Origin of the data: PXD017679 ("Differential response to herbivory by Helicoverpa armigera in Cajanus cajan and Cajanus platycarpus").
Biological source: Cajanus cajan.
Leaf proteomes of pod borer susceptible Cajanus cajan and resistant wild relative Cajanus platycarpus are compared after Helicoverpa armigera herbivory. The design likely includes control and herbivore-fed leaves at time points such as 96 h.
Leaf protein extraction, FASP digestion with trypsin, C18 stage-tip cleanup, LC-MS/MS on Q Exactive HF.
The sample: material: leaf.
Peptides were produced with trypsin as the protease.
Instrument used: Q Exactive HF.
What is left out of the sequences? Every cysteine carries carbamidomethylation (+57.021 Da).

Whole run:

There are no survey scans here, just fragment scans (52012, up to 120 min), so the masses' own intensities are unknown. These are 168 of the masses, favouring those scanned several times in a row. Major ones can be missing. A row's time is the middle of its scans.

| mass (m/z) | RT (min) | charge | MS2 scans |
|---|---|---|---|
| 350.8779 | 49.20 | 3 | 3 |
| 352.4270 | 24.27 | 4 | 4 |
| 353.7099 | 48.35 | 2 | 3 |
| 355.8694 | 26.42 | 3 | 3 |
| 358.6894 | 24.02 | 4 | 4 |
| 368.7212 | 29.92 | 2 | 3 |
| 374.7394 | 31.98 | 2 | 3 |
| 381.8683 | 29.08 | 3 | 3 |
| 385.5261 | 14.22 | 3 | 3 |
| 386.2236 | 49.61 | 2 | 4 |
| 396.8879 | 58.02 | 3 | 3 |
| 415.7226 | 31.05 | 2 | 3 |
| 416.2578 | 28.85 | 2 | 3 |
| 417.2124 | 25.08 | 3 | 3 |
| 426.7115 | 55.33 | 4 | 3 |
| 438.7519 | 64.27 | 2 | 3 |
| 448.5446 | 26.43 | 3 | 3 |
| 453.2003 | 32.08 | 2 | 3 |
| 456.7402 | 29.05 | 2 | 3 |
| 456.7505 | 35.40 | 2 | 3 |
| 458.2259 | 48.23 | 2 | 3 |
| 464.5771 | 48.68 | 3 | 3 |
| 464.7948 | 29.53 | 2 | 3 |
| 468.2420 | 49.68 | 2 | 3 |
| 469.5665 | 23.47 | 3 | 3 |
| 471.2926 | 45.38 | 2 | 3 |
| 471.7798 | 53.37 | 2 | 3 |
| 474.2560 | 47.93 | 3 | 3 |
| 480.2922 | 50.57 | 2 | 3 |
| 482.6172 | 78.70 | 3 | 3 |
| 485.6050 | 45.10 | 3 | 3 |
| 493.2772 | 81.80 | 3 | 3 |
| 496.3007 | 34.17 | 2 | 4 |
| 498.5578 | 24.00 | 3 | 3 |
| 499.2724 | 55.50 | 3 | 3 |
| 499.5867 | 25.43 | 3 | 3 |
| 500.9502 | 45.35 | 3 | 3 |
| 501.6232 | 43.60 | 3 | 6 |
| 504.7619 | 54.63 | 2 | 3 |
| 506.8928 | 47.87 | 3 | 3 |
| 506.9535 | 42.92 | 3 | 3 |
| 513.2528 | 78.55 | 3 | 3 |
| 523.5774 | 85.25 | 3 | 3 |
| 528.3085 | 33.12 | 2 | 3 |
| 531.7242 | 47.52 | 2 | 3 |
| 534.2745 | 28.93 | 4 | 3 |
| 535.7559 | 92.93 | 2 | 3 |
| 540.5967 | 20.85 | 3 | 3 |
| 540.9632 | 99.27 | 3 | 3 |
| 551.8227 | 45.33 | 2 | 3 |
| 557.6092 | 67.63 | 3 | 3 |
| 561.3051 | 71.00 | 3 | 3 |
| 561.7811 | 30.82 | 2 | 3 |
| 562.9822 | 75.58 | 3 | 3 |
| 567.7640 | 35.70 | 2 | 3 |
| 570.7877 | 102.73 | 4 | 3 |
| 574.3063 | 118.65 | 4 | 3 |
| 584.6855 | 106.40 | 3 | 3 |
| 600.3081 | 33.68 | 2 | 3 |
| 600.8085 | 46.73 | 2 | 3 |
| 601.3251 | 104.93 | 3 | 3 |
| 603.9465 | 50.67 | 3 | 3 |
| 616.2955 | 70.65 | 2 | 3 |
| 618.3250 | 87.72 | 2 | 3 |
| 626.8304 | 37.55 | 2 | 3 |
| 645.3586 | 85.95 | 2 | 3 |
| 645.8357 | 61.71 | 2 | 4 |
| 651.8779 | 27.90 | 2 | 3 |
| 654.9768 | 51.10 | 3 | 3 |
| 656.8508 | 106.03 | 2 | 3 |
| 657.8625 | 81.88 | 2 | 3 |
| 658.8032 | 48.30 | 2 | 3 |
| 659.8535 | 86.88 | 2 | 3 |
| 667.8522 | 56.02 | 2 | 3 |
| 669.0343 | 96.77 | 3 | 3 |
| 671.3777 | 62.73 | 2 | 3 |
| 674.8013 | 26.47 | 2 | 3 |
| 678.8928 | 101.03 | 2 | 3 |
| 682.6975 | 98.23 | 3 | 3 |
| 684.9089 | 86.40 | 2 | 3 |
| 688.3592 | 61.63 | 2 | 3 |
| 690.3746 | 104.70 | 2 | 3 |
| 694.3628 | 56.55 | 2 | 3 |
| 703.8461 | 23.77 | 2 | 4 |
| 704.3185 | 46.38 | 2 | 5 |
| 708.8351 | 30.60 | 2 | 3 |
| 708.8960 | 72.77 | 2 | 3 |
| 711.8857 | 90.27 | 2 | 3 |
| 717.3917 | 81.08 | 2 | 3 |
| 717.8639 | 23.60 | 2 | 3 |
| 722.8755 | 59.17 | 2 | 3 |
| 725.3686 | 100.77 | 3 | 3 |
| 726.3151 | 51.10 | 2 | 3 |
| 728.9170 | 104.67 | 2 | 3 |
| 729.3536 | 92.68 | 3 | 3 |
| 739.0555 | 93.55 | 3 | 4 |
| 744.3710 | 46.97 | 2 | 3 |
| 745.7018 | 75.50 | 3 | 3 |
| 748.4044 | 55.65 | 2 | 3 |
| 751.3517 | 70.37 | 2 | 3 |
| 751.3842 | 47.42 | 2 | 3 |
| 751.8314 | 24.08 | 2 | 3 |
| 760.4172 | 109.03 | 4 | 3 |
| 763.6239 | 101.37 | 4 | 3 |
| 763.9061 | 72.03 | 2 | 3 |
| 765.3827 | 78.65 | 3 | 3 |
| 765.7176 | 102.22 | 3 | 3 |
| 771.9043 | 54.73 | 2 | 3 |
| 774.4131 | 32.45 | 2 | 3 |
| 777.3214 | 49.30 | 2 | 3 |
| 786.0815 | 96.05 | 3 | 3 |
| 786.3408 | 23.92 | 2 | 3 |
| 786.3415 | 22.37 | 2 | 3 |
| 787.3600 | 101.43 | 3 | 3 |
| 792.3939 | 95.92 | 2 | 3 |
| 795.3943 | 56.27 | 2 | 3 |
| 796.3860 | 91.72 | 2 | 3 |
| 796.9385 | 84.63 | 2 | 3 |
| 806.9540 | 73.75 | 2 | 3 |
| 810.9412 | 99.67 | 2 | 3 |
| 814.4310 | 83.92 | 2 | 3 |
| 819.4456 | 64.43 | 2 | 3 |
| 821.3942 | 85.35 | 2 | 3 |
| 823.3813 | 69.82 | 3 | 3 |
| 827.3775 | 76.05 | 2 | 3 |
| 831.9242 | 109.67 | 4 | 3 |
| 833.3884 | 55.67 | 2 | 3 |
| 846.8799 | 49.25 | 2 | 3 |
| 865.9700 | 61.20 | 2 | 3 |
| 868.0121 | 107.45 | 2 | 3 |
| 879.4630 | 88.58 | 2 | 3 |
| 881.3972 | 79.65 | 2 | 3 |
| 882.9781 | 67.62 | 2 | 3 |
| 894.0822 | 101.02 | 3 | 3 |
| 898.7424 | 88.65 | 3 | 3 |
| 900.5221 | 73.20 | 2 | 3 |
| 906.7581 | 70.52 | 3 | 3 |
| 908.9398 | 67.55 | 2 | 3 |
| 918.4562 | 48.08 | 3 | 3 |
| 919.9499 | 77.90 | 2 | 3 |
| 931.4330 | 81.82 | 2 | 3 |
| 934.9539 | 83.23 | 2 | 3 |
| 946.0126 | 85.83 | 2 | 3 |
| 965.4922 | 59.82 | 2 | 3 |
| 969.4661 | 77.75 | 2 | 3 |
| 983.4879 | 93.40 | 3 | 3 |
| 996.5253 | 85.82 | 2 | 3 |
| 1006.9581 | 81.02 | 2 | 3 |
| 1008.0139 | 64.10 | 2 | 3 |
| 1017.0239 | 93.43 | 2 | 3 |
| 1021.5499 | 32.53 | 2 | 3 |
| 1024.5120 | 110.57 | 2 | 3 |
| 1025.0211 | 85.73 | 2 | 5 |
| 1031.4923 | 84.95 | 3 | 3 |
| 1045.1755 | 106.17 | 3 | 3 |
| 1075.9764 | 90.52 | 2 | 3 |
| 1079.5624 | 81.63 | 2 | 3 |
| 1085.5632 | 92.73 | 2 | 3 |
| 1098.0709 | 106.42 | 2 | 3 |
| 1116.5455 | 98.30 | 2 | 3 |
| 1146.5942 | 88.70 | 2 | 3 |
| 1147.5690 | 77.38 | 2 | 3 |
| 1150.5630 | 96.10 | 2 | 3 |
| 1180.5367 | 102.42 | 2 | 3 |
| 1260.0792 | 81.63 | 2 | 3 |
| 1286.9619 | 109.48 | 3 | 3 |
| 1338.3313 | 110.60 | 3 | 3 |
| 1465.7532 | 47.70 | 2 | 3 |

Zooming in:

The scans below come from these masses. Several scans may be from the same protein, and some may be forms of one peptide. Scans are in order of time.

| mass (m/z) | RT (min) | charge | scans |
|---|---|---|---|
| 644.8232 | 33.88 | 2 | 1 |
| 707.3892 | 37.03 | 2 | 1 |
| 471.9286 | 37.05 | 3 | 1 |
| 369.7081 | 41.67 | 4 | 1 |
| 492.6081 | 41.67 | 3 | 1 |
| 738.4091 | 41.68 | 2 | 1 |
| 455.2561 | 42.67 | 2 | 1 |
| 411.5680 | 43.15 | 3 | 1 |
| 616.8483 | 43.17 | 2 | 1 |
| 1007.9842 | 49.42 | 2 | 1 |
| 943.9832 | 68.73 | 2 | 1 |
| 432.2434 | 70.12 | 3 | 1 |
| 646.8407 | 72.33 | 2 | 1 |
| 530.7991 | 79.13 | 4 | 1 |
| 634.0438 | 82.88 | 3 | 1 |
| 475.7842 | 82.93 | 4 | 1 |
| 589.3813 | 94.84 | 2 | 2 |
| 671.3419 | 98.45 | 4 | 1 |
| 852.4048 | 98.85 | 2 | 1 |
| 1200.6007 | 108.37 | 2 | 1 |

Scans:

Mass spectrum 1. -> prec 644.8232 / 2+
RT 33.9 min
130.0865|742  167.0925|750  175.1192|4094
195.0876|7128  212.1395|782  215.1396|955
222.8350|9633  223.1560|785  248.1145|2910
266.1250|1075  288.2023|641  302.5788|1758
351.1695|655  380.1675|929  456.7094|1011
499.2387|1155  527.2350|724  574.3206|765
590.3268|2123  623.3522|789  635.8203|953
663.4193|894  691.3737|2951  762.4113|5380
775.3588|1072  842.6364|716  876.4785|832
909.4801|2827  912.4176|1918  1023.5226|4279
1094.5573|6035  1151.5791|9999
Suggested sequence: HGANFATGGSTIR
Confidence: very strong, 99%
Peak annotations: 167.0925 -> a2, 175.1192 -> y1, 195.0876 -> b2, 215.1396 -> int TI, 248.1145 -> b3-H2O, 266.1250 -> b3, 288.2023 -> y2, 380.1675 -> b4, 499.2387 -> a5, 527.2350 -> b5, 590.3268 -> y6, 635.8203 -> precursor-H2O²⁺, 691.3737 -> y7, 762.4113 -> y8, 909.4801 -> y9, 1023.5226 -> y10, 1094.5573 -> y11, 1151.5791 -> y12

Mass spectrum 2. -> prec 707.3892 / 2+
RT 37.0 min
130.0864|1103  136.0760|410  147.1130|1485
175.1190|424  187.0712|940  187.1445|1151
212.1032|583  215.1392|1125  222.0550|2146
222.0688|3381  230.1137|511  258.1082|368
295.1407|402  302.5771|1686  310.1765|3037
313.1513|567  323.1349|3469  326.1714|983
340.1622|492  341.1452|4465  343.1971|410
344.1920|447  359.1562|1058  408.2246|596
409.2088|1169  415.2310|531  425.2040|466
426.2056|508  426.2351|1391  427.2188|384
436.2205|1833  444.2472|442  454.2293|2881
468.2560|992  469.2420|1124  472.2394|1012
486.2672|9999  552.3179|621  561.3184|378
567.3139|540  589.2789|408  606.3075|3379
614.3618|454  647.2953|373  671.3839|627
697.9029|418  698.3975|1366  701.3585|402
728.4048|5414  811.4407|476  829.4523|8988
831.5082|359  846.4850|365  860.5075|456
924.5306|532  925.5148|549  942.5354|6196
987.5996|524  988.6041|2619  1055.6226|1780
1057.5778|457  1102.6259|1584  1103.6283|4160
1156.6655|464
Suggested sequence: EGATLLTGGKPAGNK
Confidence: very strong, 99%
Peak annotations: 130.0864 -> y1-NH3, 147.1130 -> y1, 187.0712 -> b2, 187.1445 -> int TL-CO, 215.1392 -> int TL, 230.1137 -> a3, 258.1082 -> b3, 340.1622 -> int PAGN, 341.1452 -> b4-H2O, 343.1971 -> int GATL, 344.1920 -> int TGGK, 359.1562 -> b4, 415.2310 -> y9²⁺, 444.2472 -> a5, 454.2293 -> b5-H2O, 469.2420 -> y5-NH3, 472.2394 -> b5, 486.2672 -> y5, 567.3139 -> b6-H2O, 614.3618 -> y6, 671.3839 -> y7, 728.4048 -> y8, 811.4407 -> y9-H2O, 829.4523 -> y9, 924.5306 -> y10-H2O, 925.5148 -> y10-NH3, 942.5354 -> y10, 1055.6226 -> y11, 1156.6655 -> y12

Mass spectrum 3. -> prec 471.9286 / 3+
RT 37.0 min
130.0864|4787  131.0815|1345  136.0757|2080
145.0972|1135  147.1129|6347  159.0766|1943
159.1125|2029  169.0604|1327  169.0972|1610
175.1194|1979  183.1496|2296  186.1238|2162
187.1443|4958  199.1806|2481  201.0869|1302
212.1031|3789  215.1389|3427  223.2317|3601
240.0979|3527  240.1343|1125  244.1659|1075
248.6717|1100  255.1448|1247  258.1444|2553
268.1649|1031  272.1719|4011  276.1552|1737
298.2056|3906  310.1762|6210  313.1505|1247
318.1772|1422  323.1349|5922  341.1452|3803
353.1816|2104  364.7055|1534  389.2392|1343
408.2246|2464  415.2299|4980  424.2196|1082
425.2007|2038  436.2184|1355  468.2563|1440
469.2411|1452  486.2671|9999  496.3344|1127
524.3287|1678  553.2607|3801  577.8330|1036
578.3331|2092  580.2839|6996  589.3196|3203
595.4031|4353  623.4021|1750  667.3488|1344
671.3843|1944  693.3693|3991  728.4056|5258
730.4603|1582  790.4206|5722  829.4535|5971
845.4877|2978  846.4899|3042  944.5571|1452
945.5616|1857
The same neutral mass as scan 2, in a different charge state and at about the same time. Shared peaks include scan 2's y1, y5, y7, y8, y9 and y9²⁺.
Suggested sequence: EGATLLTGGKPAGNK
Confidence: very strong, 99%
Peak annotations: 130.0864 -> y1-NH3, 131.0815 -> y2²⁺, 147.1129 -> y1, 159.0766 -> a2, 169.0604 -> b2-H2O, 240.0979 -> b3-H2O, 318.1772 -> y3, 341.1452 -> b4-H2O, 364.7055 -> y8²⁺, 415.2299 -> y9²⁺, 469.2411 -> y5-NH3, 486.2671 -> y5, 671.3843 -> y7, 728.4056 -> y8, 829.4535 -> y9

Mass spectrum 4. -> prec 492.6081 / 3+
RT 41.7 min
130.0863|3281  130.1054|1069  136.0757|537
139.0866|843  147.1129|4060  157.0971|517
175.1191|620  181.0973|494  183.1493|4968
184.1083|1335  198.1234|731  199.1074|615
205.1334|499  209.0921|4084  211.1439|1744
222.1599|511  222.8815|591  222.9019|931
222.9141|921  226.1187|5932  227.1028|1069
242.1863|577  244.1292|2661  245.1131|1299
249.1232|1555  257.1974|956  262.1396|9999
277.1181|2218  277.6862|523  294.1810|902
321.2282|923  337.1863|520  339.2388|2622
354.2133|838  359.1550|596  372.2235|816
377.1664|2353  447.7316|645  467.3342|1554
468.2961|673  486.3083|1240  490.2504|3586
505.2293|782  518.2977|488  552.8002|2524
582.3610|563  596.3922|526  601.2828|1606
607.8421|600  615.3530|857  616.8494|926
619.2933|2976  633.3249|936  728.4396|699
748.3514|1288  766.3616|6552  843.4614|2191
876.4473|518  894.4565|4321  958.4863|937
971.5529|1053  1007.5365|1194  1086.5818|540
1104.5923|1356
Suggested sequence: DKKPIKFELDDK
Confidence: very strong, 99%
Peak annotations: 130.0863 -> y1-NH3, 147.1129 -> y1, 183.1493 -> int PI-CO, 211.1439 -> int PI, 226.1187 -> b2-H2O, 227.1028 -> b2-NH3, 242.1863 -> int IK, 244.1292 -> b2, 245.1131 -> y2-NH3, 249.1232 -> int FE-CO, 257.1974 -> int KK, 262.1396 -> y2, 277.1181 -> int FE, 339.2388 -> int KPI, 354.2133 -> b3-H2O, 359.1550 -> y3-H2O, 372.2235 -> b3, 377.1664 -> y3, 447.7316 -> y7²⁺, 467.3342 -> int KKPI, 486.3083 -> int PIKF, 490.2504 -> y4, 505.2293 -> int FELD, 518.2977 -> int IKFE, 552.8002 -> y9²⁺, 582.3610 -> b5, 601.2828 -> y5-H2O, 607.8421 -> b10²⁺, 615.3530 -> int PIKFE, 616.8494 -> y10²⁺, 619.2933 -> y5, 748.3514 -> y6-H2O, 766.3616 -> y6, 876.4473 -> y7-H2O, 894.4565 -> y7, 1007.5365 -> y8, 1086.5818 -> y9-H2O, 1104.5923 -> y9

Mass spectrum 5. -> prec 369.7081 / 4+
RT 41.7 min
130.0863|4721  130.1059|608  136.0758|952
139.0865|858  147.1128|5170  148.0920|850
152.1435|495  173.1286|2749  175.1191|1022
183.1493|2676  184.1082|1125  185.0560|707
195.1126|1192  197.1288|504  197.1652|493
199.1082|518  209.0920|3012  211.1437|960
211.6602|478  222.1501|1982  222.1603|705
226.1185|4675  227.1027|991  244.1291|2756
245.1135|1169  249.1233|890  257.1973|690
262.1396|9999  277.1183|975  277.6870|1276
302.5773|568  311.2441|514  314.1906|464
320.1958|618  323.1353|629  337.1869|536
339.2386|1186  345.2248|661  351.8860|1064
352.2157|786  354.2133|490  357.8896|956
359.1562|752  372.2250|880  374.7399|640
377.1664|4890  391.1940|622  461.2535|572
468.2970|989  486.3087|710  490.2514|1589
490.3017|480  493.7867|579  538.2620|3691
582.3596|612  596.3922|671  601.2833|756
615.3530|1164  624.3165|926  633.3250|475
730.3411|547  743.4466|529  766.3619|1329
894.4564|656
The same neutral mass as scan 4, at another charge and at about the same time. Shared peaks include scan 4's b3, b5, y1, y2, y3, y4, y6 and y7.
Suggested sequence: DKKPIKFELDDK
Confidence: very strong, 99%
Peak annotations: 130.0863 -> y1-NH3, 147.1128 -> y1, 183.1493 -> int PI-CO, 211.1437 -> int PI, 226.1185 -> b2-H2O, 227.1027 -> b2-NH3, 244.1291 -> b2, 245.1135 -> y2-NH3, 249.1233 -> int FE-CO, 257.1973 -> int KK, 262.1396 -> y2, 277.1183 -> int FE, 339.2386 -> int KPI, 354.2133 -> b3-H2O, 359.1562 -> y3-H2O, 372.2250 -> b3, 377.1664 -> y3, 486.3087 -> int PIKF, 490.2514 -> y4, 493.7867 -> b8²⁺, 582.3596 -> b5, 601.2833 -> y5-H2O, 615.3530 -> int PIKFE, 766.3619 -> y6, 894.4564 -> y7

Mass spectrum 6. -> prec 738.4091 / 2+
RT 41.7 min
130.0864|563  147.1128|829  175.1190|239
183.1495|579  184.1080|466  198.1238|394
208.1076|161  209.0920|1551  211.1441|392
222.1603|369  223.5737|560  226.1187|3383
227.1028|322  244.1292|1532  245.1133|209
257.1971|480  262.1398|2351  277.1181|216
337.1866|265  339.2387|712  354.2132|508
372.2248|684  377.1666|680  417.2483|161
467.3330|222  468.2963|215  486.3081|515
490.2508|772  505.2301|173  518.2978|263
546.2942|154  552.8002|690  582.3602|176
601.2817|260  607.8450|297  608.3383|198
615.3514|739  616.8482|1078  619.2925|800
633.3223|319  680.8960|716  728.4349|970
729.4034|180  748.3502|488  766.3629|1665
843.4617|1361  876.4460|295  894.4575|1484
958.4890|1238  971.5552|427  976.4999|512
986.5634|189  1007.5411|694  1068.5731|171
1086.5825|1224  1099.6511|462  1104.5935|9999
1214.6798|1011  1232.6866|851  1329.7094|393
Same neutral mass as scan 5, in a different charge state and at about the same time. Shared peaks include scan 5's b3, b5, y1, y2, y3, y4, y6 and y7.
Suggested sequence: DKKPIKFELDDK
Confidence: very strong, 99%
Peak annotations: 130.0864 -> y1-NH3, 147.1128 -> y1, 183.1495 -> int PI-CO, 211.1441 -> int PI, 226.1187 -> b2-H2O, 227.1028 -> b2-NH3, 244.1292 -> b2, 245.1133 -> y2-NH3, 257.1971 -> int KK, 262.1398 -> y2, 277.1181 -> int FE, 339.2387 -> int KPI, 354.2132 -> b3-H2O, 372.2248 -> b3, 377.1666 -> y3, 467.3330 -> int KKPI, 486.3081 -> int PIKF, 490.2508 -> y4, 505.2301 -> int FELD, 518.2978 -> int IKFE, 552.8002 -> y9²⁺, 582.3602 -> b5, 601.2817 -> y5-H2O, 607.8450 -> b10²⁺, 608.3383 -> y10-NH3²⁺, 615.3514 -> int PIKFE, 616.8482 -> y10²⁺, 619.2925 -> y5, 680.8960 -> y11²⁺, 728.4349 -> int PIKFEL, 729.4034 -> precursor-H2O²⁺, 748.3502 -> y6-H2O, 766.3629 -> y6, 876.4460 -> y7-H2O, 894.4575 -> y7, 986.5634 -> b8, 1007.5411 -> y8, 1086.5825 -> y9-H2O, 1099.6511 -> b9, 1104.5935 -> y9, 1214.6798 -> b10, 1232.6866 -> y10, 1329.7094 -> b11

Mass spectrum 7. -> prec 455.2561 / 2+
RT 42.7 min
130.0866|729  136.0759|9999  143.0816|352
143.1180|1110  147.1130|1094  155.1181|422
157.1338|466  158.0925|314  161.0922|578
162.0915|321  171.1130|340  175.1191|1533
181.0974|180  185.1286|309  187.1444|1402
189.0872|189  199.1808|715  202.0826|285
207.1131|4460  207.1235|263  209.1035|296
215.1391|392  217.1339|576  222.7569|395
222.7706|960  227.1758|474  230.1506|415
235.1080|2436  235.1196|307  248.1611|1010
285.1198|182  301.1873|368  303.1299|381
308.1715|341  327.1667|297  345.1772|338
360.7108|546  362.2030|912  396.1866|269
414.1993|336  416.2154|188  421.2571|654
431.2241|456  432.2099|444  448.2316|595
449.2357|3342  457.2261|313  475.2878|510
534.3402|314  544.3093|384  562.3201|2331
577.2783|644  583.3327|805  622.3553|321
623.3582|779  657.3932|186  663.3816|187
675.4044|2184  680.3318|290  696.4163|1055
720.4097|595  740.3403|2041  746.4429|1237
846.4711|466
Suggested sequence: YALISNTK
Confidence: very strong, 99%
Peak annotations: 130.0866 -> y1-NH3, 136.0759 -> immonium Y, 147.1130 -> y1, 157.1338 -> int AL-CO, 185.1286 -> int AL, 199.1808 -> int LI-CO, 202.0826 -> int SN, 207.1131 -> a2, 227.1758 -> int LI, 230.1506 -> y2-H2O, 235.1080 -> b2, 248.1611 -> y2, 285.1198 -> int SNT-H2O, 303.1299 -> int SNT, 345.1772 -> y3-NH3, 362.2030 -> y3, 416.2154 -> int ISNT, 431.2241 -> y4-H2O, 432.2099 -> y4-NH3, 449.2357 -> y4, 544.3093 -> y5-H2O, 562.3201 -> y5, 657.3932 -> y6-H2O, 675.4044 -> y6, 746.4429 -> y7

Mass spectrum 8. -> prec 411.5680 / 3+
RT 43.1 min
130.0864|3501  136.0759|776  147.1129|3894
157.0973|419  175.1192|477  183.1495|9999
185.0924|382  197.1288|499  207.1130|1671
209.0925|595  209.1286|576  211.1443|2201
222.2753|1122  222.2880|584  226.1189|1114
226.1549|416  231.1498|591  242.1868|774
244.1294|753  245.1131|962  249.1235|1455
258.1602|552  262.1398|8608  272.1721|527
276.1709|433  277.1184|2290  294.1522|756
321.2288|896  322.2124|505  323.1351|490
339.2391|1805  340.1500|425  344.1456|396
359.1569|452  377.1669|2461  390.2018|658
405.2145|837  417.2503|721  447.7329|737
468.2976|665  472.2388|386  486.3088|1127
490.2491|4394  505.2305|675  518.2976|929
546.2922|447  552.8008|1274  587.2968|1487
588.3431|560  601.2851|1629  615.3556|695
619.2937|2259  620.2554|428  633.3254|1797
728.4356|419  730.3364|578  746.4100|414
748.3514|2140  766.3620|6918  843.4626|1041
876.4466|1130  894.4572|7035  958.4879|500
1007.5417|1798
Compared with scan 4, this peptide measures about 243.12 Da lighter. Shared peaks include scan 4's y3, y4, y5, y6, y7, y7²⁺, y8 and y9²⁺. Moved by the same mass: scan 4's b5 to 339.2391 (b3 here).
Suggested sequence: KPIKFELDDK
Confidence: very strong, 99%
Peak annotations: 130.0864 -> y1-NH3, 147.1129 -> y1, 183.1495 -> int PI-CO, 209.1286 -> b2-NH3, 211.1443 -> int PI, 226.1549 -> b2, 242.1868 -> int IK, 244.1294 -> y2-H2O, 245.1131 -> y2-NH3, 249.1235 -> int FE-CO, 262.1398 -> y2, 276.1709 -> int KF, 277.1184 -> int FE, 321.2288 -> b3-H2O, 322.2124 -> b3-NH3, 339.2391 -> b3, 344.1456 -> int LDD, 359.1569 -> y3-H2O, 377.1669 -> y3, 390.2018 -> int FEL, 405.2145 -> int KFE, 447.7329 -> y7²⁺, 472.2388 -> y4-H2O, 486.3088 -> int PIKF, 490.2491 -> y4, 505.2305 -> int FELD, 518.2976 -> int IKFE, 552.8008 -> y9²⁺, 601.2851 -> y5-H2O, 619.2937 -> y5, 728.4356 -> int PIKFEL, 748.3514 -> y6-H2O, 766.3620 -> y6, 876.4466 -> y7-H2O, 894.4572 -> y7, 1007.5417 -> y8

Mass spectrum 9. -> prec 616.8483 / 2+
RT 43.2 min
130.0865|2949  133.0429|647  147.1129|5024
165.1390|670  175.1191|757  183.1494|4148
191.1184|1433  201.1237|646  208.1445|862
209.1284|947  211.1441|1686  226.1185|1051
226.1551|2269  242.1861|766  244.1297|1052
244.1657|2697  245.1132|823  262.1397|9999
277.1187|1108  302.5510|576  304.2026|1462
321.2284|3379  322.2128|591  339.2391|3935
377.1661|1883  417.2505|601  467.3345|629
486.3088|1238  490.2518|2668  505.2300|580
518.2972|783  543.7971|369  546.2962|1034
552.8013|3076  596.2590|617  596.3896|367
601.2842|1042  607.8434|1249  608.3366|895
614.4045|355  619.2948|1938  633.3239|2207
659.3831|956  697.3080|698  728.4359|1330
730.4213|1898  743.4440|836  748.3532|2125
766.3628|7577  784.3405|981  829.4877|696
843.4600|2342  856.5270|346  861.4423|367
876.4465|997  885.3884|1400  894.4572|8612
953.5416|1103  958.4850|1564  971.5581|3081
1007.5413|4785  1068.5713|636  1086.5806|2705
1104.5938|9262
The same neutral mass as scan 8, in a different charge state and at about the same time. The peaks in common include scan 8's y2, y3, y4, y5, y6, y7, y8 and y9²⁺.
Suggested sequence: KPIKFELDDK
Confidence: very strong, 99%
Peak annotations: 130.0865 -> y1-NH3, 147.1129 -> y1, 183.1494 -> int PI-CO, 208.1445 -> b2-H2O, 209.1284 -> b2-NH3, 211.1441 -> int PI, 226.1551 -> b2, 242.1861 -> int IK, 244.1297 -> y2-H2O, 245.1132 -> y2-NH3, 262.1397 -> y2, 277.1187 -> int FE, 321.2284 -> b3-H2O, 322.2128 -> b3-NH3, 339.2391 -> b3, 377.1661 -> y3, 467.3345 -> b4, 486.3088 -> int PIKF, 490.2518 -> y4, 505.2300 -> int FELD, 518.2972 -> int IKFE, 543.7971 -> b9²⁺, 552.8013 -> y9²⁺, 596.3896 -> b5-H2O, 601.2842 -> y5-H2O, 607.8434 -> precursor-H2O²⁺, 608.3366 -> precursor-NH3²⁺, 614.4045 -> b5, 619.2948 -> y5, 728.4359 -> int PIKFEL, 743.4440 -> b6, 748.3532 -> y6-H2O, 766.3628 -> y6, 856.5270 -> b7, 876.4465 -> y7-H2O, 894.4572 -> y7, 953.5416 -> b8-H2O, 971.5581 -> b8, 1007.5413 -> y8, 1068.5713 -> b9-H2O, 1086.5806 -> b9, 1104.5938 -> y9
Likely interfering peptide: SGEEVALVQSGR (2+), giving 175.1191 -> y1, 546.2962 -> y5, 659.3831 -> y6, 730.4213 -> y7, 829.4877 -> y8

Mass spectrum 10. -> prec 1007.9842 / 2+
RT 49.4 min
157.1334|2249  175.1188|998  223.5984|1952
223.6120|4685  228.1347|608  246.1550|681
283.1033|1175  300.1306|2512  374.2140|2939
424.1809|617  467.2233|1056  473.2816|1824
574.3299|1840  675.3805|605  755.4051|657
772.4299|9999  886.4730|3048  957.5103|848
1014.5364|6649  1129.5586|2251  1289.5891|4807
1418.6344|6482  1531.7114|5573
Suggested sequence: AINGQLECDGANPTTVQAR
Confidence: very strong, 99%
Peak annotations: 157.1334 -> a2, 175.1188 -> y1, 228.1347 -> int IN, 246.1550 -> y2, 300.1306 -> int NGQ, 374.2140 -> y3, 467.2233 -> b5-NH3, 473.2816 -> y4, 574.3299 -> y5, 675.3805 -> y6, 755.4051 -> y7-NH3, 772.4299 -> y7, 886.4730 -> y8, 957.5103 -> y9, 1014.5364 -> y10, 1129.5586 -> y11, 1289.5891 -> y12, 1418.6344 -> y13, 1531.7114 -> y14

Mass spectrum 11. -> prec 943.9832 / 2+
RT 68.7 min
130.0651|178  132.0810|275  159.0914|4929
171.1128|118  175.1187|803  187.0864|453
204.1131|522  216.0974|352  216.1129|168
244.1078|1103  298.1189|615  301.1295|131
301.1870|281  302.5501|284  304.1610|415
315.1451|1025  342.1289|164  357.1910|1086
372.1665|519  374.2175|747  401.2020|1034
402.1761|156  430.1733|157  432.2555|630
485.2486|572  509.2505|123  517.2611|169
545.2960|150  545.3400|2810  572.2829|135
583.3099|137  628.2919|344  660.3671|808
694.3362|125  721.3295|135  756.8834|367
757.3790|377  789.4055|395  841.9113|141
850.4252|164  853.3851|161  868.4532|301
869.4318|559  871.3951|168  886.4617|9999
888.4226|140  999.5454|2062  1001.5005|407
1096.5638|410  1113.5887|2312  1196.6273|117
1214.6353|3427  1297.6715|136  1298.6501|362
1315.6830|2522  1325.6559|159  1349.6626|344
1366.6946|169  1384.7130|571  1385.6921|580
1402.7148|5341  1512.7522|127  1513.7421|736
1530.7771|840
Suggested sequence: LGWQSTTNLPEDLKER
Confidence: very strong, 99%
Peak annotations: 159.0914 -> immonium W, 171.1128 -> b2, 175.1187 -> y1, 216.0974 -> int QS, 216.1129 -> int GW-CO, 244.1078 -> int GW, 304.1610 -> y2, 315.1451 -> int WQ, 342.1289 -> int PED, 357.1910 -> b3, 372.1665 -> int GWQ, 402.1761 -> int WQS, 432.2555 -> y3, 485.2486 -> b4, 545.3400 -> y4, 572.2829 -> b5, 583.3099 -> int PEDLK, 660.3671 -> y5, 756.8834 -> y13-H2O²⁺, 757.3790 -> y13-NH3²⁺, 789.4055 -> y6, 868.4532 -> y7-H2O, 869.4318 -> y7-NH3, 871.3951 -> b8-NH3, 886.4617 -> y7, 888.4226 -> b8, 999.5454 -> y8, 1001.5005 -> b9, 1096.5638 -> y9-NH3, 1113.5887 -> y9, 1196.6273 -> y10-H2O, 1214.6353 -> y10, 1297.6715 -> y11-H2O, 1298.6501 -> y11-NH3, 1315.6830 -> y11, 1384.7130 -> y12-H2O, 1385.6921 -> y12-NH3, 1402.7148 -> y12, 1512.7522 -> y13-H2O, 1513.7421 -> y13-NH3, 1530.7771 -> y13

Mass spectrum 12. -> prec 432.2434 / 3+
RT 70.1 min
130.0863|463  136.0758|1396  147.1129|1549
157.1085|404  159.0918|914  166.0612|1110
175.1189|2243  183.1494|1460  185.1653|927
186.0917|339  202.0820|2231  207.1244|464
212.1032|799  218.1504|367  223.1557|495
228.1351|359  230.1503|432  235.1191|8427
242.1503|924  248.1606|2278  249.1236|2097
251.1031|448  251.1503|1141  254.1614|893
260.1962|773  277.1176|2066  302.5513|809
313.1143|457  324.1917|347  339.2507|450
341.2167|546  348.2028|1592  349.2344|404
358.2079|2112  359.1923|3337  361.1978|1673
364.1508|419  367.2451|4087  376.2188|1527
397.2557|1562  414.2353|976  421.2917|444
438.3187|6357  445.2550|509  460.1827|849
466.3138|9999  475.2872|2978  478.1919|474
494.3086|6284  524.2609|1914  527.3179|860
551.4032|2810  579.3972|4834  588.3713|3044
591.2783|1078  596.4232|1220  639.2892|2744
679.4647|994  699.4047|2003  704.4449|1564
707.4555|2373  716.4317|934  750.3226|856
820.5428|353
Suggested sequence: FESNIPIPHIK
Confidence: very strong, 99%
Peak annotations: 130.0863 -> y1-NH3, 147.1129 -> y1, 249.1236 -> a2, 260.1962 -> y2, 277.1176 -> b2, 364.1508 -> b3, 397.2557 -> y3, 460.1827 -> b4-H2O, 478.1919 -> b4, 494.3086 -> y4, 591.2783 -> b5, 704.4449 -> y6
Likely interfering peptide: RPLVLQLVQTK (3+), giving 248.1606 -> y2, 254.1614 -> b2, 367.2451 -> b3, 376.2188 -> y3, 466.3138 -> b4, 475.2872 -> y4, 579.3972 -> b5, 588.3713 -> y5, 707.4555 -> b6, 716.4317 -> y6, 820.5428 -> b7

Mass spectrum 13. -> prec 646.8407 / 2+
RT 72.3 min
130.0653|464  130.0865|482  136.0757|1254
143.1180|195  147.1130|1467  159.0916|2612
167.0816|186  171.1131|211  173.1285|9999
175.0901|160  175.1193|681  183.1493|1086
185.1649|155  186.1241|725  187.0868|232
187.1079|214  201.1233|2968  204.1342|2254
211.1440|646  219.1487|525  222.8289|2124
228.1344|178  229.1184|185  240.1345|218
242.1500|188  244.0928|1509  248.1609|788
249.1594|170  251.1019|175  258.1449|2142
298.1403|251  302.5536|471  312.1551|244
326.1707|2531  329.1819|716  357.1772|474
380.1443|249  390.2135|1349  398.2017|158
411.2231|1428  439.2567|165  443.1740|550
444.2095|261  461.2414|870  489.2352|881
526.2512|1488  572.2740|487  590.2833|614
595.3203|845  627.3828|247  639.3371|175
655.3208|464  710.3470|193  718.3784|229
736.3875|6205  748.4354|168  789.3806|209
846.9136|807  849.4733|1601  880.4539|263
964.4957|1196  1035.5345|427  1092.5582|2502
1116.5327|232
Suggested sequence: SLGADLPIDYTK
Confidence: very strong, 99%
Peak annotations: 130.0865 -> y1-NH3, 136.0757 -> immonium Y, 143.1180 -> int LG-CO, 147.1130 -> y1, 171.1131 -> int LG, 173.1285 -> a2, 183.1493 -> int LP-CO, 201.1233 -> b2, 211.1440 -> int LP, 229.1184 -> int DL, 240.1345 -> b3-H2O, 242.1500 -> int LGA, 244.0928 -> int GAD, 248.1609 -> y2, 258.1449 -> b3, 326.1707 -> int DLP, 329.1819 -> b4, 357.1772 -> int LGAD, 380.1443 -> int DYT, 411.2231 -> y3, 439.2567 -> int DLPI, 444.2095 -> b5, 489.2352 -> int PIDY, 526.2512 -> y4, 590.2833 -> int PIDYT, 639.3371 -> y5, 718.3784 -> y6-H2O, 736.3875 -> y6, 849.4733 -> y7, 964.4957 -> y8, 1035.5345 -> y9, 1092.5582 -> y10

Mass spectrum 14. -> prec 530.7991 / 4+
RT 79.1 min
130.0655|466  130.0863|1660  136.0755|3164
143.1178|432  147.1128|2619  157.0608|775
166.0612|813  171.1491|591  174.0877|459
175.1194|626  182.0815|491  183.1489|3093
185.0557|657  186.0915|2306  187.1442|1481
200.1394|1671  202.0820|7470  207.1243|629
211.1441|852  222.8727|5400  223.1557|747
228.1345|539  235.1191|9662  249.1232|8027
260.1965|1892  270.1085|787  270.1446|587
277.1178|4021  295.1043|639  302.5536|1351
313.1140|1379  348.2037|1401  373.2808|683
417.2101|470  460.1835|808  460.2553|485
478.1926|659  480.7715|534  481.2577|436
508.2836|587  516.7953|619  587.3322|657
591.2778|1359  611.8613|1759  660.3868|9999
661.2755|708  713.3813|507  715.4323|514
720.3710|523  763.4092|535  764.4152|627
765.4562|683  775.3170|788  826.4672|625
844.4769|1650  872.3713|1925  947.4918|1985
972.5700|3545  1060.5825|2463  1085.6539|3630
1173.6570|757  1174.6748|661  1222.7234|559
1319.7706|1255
Against scan 12, the neutral mass is about 825.46 Da heavier. Shared peaks include scan 12's b2, b4, b5, y1 and y2. Shifted by that mass: scan 12's y3 to 1222.7234 (y10 here), y4 to 1319.7706 (y11 here).
Suggested sequence: FESNIPIPHIKEN[+0.9840]QVLIK
Confidence: moderate, 70%
Could also be: FESNIPIPHIKENQ[+0.9840]VLIK [very weak, 25%]
The peaks do not settle the modification site.
Peak annotations under the best match: 130.0863 -> y1-NH3, 147.1128 -> y1, 174.0877 -> int SN-CO, 183.1489 -> int IP-CO, 187.1442 -> y3²⁺, 200.1394 -> int NI-CO, 202.0820 -> int SN, 207.1243 -> int PH-CO, 211.1441 -> int IP, 228.1345 -> int NI, 235.1191 -> int PH, 249.1232 -> a2, 260.1965 -> y2, 277.1178 -> b2, 348.2037 -> int IPH, 373.2808 -> y3, 460.1835 -> b4-H2O, 478.1926 -> b4, 508.2836 -> int HIKE, 591.2778 -> b5, 611.8613 -> y10²⁺, 660.3868 -> y11²⁺, 715.4323 -> y6, 720.3710 -> int PHIKEN[+0.9840], 765.4562 -> y13²⁺, 826.4672 -> y7-H2O, 844.4769 -> y7, 972.5700 -> y8, 1085.6539 -> y9, 1222.7234 -> y10, 1319.7706 -> y11

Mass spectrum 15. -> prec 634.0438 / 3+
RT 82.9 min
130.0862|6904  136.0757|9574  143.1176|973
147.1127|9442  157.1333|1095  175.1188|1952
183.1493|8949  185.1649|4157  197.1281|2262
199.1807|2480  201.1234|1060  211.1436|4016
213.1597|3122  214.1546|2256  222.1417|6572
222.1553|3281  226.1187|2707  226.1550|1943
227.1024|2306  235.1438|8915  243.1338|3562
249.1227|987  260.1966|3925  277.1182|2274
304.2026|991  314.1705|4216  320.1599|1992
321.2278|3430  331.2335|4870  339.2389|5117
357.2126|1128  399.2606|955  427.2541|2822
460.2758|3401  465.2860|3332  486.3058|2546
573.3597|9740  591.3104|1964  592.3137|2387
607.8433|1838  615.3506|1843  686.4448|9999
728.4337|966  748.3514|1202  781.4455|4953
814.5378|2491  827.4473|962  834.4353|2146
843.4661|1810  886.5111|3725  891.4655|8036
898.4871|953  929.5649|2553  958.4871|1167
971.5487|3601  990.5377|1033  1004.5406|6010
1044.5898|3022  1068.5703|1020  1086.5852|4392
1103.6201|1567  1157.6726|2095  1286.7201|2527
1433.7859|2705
Against scan 8, the neutral mass is about 667.43 Da heavier. The peaks in common include scan 8's b2, b3 and y1. Shifted by that mass: that scan's y2 to 929.5649 (y8 here), y3 to 1044.5898 (y9 here), y4 to 1157.6726 (y10 here), y5 to 1286.7201 (y11 here), y6 to 1433.7859 (y12 here).
Suggested sequence: KPIKFELDDKILEALK
Confidence: very strong, 99%
Peak annotations: 130.0862 -> y1-NH3, 147.1127 -> y1, 183.1493 -> int PI-CO, 211.1436 -> int PI, 226.1550 -> b2, 243.1338 -> int EL, 249.1227 -> int FE-CO, 260.1966 -> y2, 277.1182 -> int FE, 314.1705 -> int LEA, 321.2278 -> b3-H2O, 331.2335 -> y3, 339.2389 -> b3, 357.2126 -> int DKI, 399.2606 -> y7-NH3²⁺, 427.2541 -> int ILEA, 460.2758 -> y4, 465.2860 -> y8²⁺, 486.3058 -> int PIKF, 573.3597 -> y5, 607.8433 -> b10²⁺, 615.3506 -> int PIKFE, 686.4448 -> y6, 728.4337 -> int PIKFEL, 781.4455 -> y13²⁺, 814.5378 -> y7, 886.5111 -> y15²⁺, 929.5649 -> y8, 971.5487 -> b8, 1044.5898 -> y9, 1068.5703 -> b9-H2O, 1086.5852 -> b9, 1157.6726 -> y10, 1286.7201 -> y11, 1433.7859 -> y12

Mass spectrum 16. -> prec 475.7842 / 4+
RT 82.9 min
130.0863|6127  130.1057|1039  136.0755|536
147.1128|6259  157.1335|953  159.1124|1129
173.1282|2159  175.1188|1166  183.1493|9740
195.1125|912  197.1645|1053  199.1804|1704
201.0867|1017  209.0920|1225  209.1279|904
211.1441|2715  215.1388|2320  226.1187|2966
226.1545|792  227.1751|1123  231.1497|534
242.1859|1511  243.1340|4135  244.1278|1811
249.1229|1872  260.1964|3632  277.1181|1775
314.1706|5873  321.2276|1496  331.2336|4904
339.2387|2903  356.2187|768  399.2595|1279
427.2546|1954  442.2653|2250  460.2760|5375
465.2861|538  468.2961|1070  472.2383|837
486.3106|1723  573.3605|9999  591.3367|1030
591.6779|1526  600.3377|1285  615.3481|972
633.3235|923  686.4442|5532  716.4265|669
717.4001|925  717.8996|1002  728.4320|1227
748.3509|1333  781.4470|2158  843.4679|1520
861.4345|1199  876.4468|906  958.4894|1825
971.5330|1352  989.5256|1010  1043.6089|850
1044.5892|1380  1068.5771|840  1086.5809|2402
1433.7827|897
Same neutral mass as scan 15, at another charge and at about the same time. The peaks in common include that scan's y3, y4, y5, y6, y8²⁺, y9, y12 and y13²⁺.
Suggested sequence: KPIKFELDDKILEALK
Confidence: very strong, 99%
Peak annotations: 130.0863 -> y1-NH3, 147.1128 -> y1, 183.1493 -> int PI-CO, 199.1804 -> int IL-CO, 201.0867 -> int EA, 209.1279 -> b2-NH3, 211.1441 -> int PI, 215.1388 -> int EL-CO, 226.1545 -> b2, 227.1751 -> int IL, 242.1859 -> y2-H2O, 243.1340 -> int EL, 244.1278 -> int DK, 249.1229 -> int FE-CO, 260.1964 -> y2, 277.1181 -> int FE, 314.1706 -> int LEA, 321.2276 -> b3-H2O, 331.2336 -> y3, 339.2387 -> b3, 356.2187 -> int ILE, 399.2595 -> y7-NH3²⁺, 427.2546 -> int ILEA, 442.2653 -> y4-H2O, 460.2760 -> y4, 465.2861 -> y8²⁺, 472.2383 -> int LDDK, 486.3106 -> int PIKF, 573.3605 -> y5, 615.3481 -> int PIKFE, 686.4442 -> y6, 717.4001 -> y12²⁺, 717.8996 -> y12²⁺ iso1, 728.4320 -> int PIKFEL, 781.4470 -> y13²⁺, 1044.5892 -> y9, 1068.5771 -> b9-H2O, 1086.5809 -> b9, 1433.7827 -> y12

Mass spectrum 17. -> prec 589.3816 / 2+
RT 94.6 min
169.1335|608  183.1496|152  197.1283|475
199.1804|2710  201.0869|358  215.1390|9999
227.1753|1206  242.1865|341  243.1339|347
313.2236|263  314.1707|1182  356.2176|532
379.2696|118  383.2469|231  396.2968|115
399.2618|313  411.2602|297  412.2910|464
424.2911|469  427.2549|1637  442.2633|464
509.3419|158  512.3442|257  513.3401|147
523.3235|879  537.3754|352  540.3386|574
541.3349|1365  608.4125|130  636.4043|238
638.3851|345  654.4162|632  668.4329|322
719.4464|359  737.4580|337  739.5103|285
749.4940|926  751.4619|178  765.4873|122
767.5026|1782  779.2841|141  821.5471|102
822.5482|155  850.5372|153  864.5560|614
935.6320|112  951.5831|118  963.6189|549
Suggested sequence: ILEALKVPVPV
Confidence: very strong, 99%
Peak annotations: 197.1283 -> y2-H2O, 199.1804 -> a2, 201.0869 -> int EA, 215.1390 -> y2, 227.1753 -> b2, 242.1865 -> int LK, 243.1339 -> int LE, 313.2236 -> int ALK, 314.1707 -> int LEA, 356.2176 -> b3, 399.2618 -> a4, 411.2602 -> y4, 412.2910 -> int ALKV, 424.2911 -> int KVPV, 427.2549 -> b4, 442.2633 -> int EALK, 512.3442 -> a5, 540.3386 -> b5, 668.4329 -> b6, 739.5103 -> a7, 749.4940 -> b7-H2O, 767.5026 -> b7, 822.5482 -> y8, 864.5560 -> b8, 935.6320 -> a9, 951.5831 -> y9, 963.6189 -> b9

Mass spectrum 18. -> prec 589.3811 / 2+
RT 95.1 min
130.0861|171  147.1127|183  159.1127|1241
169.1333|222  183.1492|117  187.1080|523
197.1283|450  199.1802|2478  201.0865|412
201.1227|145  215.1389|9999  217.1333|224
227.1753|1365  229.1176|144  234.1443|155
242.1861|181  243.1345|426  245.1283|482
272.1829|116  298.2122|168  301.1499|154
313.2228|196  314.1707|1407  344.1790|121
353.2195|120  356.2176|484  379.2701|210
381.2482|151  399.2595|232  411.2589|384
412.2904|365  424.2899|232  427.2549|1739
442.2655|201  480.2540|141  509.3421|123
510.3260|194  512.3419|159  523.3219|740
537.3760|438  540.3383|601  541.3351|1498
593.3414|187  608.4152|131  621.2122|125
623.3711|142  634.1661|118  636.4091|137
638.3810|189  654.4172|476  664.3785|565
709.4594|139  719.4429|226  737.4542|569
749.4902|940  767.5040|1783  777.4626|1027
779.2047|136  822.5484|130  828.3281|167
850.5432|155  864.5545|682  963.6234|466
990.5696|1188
The same precursor as scan 17. The peaks in common include scan 17's b4, b5, b7, b8, b9, y2, y4 and y8.
Suggested sequence: ILEALKVPVPV
Confidence: very strong, 99%
Peak annotations: 197.1283 -> y2-H2O, 199.1802 -> a2, 201.0865 -> int EA, 215.1389 -> y2, 227.1753 -> b2, 242.1861 -> int LK, 243.1345 -> int LE, 313.2228 -> int ALK, 314.1707 -> int LEA, 356.2176 -> b3, 399.2595 -> a4, 411.2589 -> y4, 412.2904 -> int ALKV, 424.2899 -> int KVPV, 427.2549 -> b4, 442.2655 -> int EALK, 510.3260 -> y5, 512.3419 -> a5, 540.3383 -> b5, 749.4902 -> b7-H2O, 767.5040 -> b7, 822.5484 -> y8, 864.5545 -> b8, 963.6234 -> b9
Likely interfering peptide: SVGGVLALAFSR (2+), giving 187.1080 -> b2, 301.1499 -> b4, 480.2540 -> y4, 593.3414 -> y5, 664.3785 -> y6, 777.4626 -> y7, 990.5696 -> y10

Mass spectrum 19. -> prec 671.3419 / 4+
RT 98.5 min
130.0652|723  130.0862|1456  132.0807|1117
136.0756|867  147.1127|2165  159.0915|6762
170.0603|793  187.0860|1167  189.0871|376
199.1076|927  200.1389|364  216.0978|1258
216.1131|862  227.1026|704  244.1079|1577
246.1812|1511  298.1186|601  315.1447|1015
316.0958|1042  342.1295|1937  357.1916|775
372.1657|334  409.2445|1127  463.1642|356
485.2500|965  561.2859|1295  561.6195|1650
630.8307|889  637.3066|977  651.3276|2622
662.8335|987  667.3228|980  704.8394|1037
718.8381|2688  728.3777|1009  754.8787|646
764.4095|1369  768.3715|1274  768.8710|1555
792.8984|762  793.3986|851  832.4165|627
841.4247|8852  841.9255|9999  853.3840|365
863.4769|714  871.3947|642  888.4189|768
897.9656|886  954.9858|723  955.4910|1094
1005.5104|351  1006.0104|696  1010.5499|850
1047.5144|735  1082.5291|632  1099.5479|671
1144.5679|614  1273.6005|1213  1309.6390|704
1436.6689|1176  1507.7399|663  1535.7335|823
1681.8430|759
Against scan 11, the neutral mass is about 795.39 Da heavier. Shared peaks include that scan's b3, b4 and b8. Moved by the same mass: that scan's y2 to 1099.5479 (y8 here), y7 to 1681.8430 (y13 here).
Suggested sequence: LGWQSTTNLPEDLKERFEEYVK
Confidence: very strong, 99%
Peak annotations: 130.0862 -> y1-NH3, 136.0756 -> immonium Y, 147.1127 -> y1, 159.0915 -> immonium W, 189.0871 -> int ST, 199.1076 -> int PE-CO, 216.0978 -> int QS, 216.1131 -> int GW-CO, 227.1026 -> int PE, 244.1079 -> int GW, 246.1812 -> y2, 315.1447 -> int WQ, 342.1295 -> int PED, 357.1916 -> b3, 372.1657 -> int GWQ, 409.2445 -> y3, 485.2500 -> b4, 561.2859 -> y13³⁺, 561.6195 -> y13³⁺ iso1, 667.3228 -> y5, 728.3777 -> y11²⁺, 792.8984 -> y12²⁺, 793.3986 -> y12²⁺ iso1, 832.4165 -> y13-H2O²⁺, 841.4247 -> y13²⁺, 841.9255 -> y13²⁺ iso1, 871.3947 -> b8-NH3, 888.4189 -> b8, 897.9656 -> y14²⁺, 954.9858 -> y15²⁺, 955.4910 -> y15²⁺ iso1, 1005.5104 -> y16²⁺, 1006.0104 -> y16²⁺ iso1, 1047.5144 -> y17-NH3²⁺, 1099.5479 -> y8, 1681.8430 -> y13

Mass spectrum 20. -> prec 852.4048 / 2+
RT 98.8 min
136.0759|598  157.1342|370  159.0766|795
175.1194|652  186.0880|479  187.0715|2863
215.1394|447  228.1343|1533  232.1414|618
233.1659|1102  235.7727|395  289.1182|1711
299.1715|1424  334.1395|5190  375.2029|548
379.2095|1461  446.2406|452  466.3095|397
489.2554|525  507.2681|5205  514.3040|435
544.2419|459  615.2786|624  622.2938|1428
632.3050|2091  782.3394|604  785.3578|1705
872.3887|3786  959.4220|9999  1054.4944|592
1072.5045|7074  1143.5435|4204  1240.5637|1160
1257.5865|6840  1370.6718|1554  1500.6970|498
Suggested sequence: DAFINALSSYDQFGR
Confidence: very strong, 99%
Peak annotations: 136.0759 -> immonium Y, 159.0766 -> a2, 175.1194 -> y1, 186.0880 -> int NA, 187.0715 -> b2, 228.1343 -> int IN, 232.1414 -> y2, 299.1715 -> int INA, 334.1395 -> b3, 375.2029 -> int FIN, 379.2095 -> y3, 446.2406 -> int AFIN, 489.2554 -> y4-H2O, 507.2681 -> y4, 544.2419 -> b5-NH3, 615.2786 -> b6-NH3, 622.2938 -> y5, 632.3050 -> b6, 785.3578 -> y6, 872.3887 -> y7, 959.4220 -> y8, 1054.4944 -> y9-H2O, 1072.5045 -> y9, 1143.5435 -> y10, 1240.5637 -> y11-NH3, 1257.5865 -> y11, 1370.6718 -> y12

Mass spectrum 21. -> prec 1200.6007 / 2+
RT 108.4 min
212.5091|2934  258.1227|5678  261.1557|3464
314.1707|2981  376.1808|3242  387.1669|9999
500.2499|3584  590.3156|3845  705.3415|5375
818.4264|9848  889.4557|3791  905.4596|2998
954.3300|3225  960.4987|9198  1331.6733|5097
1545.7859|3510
Suggested sequence: WAELVEQNVEEIAALDTIDGGK
Confidence: very strong, 99%
Peak annotations: 258.1227 -> b2, 261.1557 -> y3, 314.1707 -> int AEL, 376.1808 -> y4, 387.1669 -> b3, 500.2499 -> b4, 590.3156 -> y6, 705.3415 -> y7, 818.4264 -> y8, 889.4557 -> y9, 960.4987 -> y10, 1331.6733 -> y13

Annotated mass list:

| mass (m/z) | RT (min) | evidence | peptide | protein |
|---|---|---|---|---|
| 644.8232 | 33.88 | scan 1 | HGANFATGGSTIR | GDSL esterase/lipase At5g14450 family (A0A151SPB5) |
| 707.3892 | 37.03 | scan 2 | EGATLLTGGKPAGNK | Aldehyde dehydrogenase 1 (A0A151S3J5) |
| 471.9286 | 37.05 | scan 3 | EGATLLTGGKPAGNK | Aldehyde dehydrogenase 1 (A0A151S3J5) |
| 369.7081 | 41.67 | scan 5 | DKKPIKFELDDK | NAD-dependent epimerase/dehydratase domain-containing protein (A0A151U4L8) |
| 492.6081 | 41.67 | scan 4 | DKKPIKFELDDK | NAD-dependent epimerase/dehydratase domain-containing protein (A0A151U4L8) |
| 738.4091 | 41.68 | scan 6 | DKKPIKFELDDK | NAD-dependent epimerase/dehydratase domain-containing protein (A0A151U4L8) |
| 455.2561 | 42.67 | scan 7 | YALISNTK | GDSL esterase/lipase At5g14450 family (A0A151SPB5) |
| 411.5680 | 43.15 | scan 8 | KPIKFELDDK | NAD-dependent epimerase/dehydratase domain-containing protein (A0A151U4L8) |
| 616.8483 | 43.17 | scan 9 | KPIKFELDDK | NAD-dependent epimerase/dehydratase domain-containing protein (A0A151U4L8) |
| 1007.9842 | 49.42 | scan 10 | AINGQLECDGANPTTVQAR | chitinase (A0A151SUD1) |
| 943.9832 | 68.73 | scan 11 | LGWQSTTNLPEDLKER | NAD-dependent epimerase/dehydratase domain-containing protein (A0A151U4L8) |
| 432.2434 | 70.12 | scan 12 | FESNIPIPHIK | Enoyl reductase (ER) domain-containing protein (A0A151QX88) |
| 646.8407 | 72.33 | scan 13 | SLGADLPIDYTK | Enoyl reductase (ER) domain-containing protein (A0A151QX88) |
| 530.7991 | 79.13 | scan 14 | FESNIPIPHIKEN[+0.9840]QVLIK (site uncertain) | Enoyl reductase (ER) domain-containing protein (A0A151QX88) |
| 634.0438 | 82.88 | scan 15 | KPIKFELDDKILEALK | NAD-dependent epimerase/dehydratase domain-containing protein (A0A151U4L8) |
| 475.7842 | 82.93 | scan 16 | KPIKFELDDKILEALK | NAD-dependent epimerase/dehydratase domain-containing protein (A0A151U4L8) |
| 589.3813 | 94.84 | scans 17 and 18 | ILEALKVPVPV | NAD-dependent epimerase/dehydratase domain-containing protein (A0A151U4L8) |
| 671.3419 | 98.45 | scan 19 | LGWQSTTNLPEDLKERFEEYVK | NAD-dependent epimerase/dehydratase domain-containing protein (A0A151U4L8) |
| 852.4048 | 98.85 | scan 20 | DAFINALSSYDQFGR | chitinase (A0A151SUD1) |
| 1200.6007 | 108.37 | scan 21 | WAELVEQNVEEIAALDTIDGGK | Aldehyde dehydrogenase 1 (A0A151S3J5) |

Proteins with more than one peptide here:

- Scans 1 and 7: 2 peptides of GDSL esterase/lipase At5g14450 family (KK1_002852, A0A151SPB5). These scans cover residues 102-114 and 290-297 of its 381 residues.
- Scans 2, 3 and 21: 2 peptides of Aldehyde dehydrogenase 1 (KK1_028965, A0A151S3J5). These scans cover residues 93-114 and 365-379 of its 503 residues.
- Scans 4, 5, 6, 8, 9, 11, 15, 16, 17, 18 and 19: 6 peptides of NAD-dependent epimerase/dehydratase domain-containing protein (KK1_006846, A0A151U4L8). These scans cover residues 356-377 and 381-403 of its 403 residues.
- Scans 10 and 20: 2 peptides of chitinase (KK1_013820, A0A151SUD1). These scans cover residues 100-114 and 240-258 of its 279 residues.
- Scans 12, 13 and 14: 3 peptides of Enoyl reductase (ER) domain-containing protein (KK1_044120, A0A151QX88). These scans cover residues 28-45 and 204-215 of its 323 residues.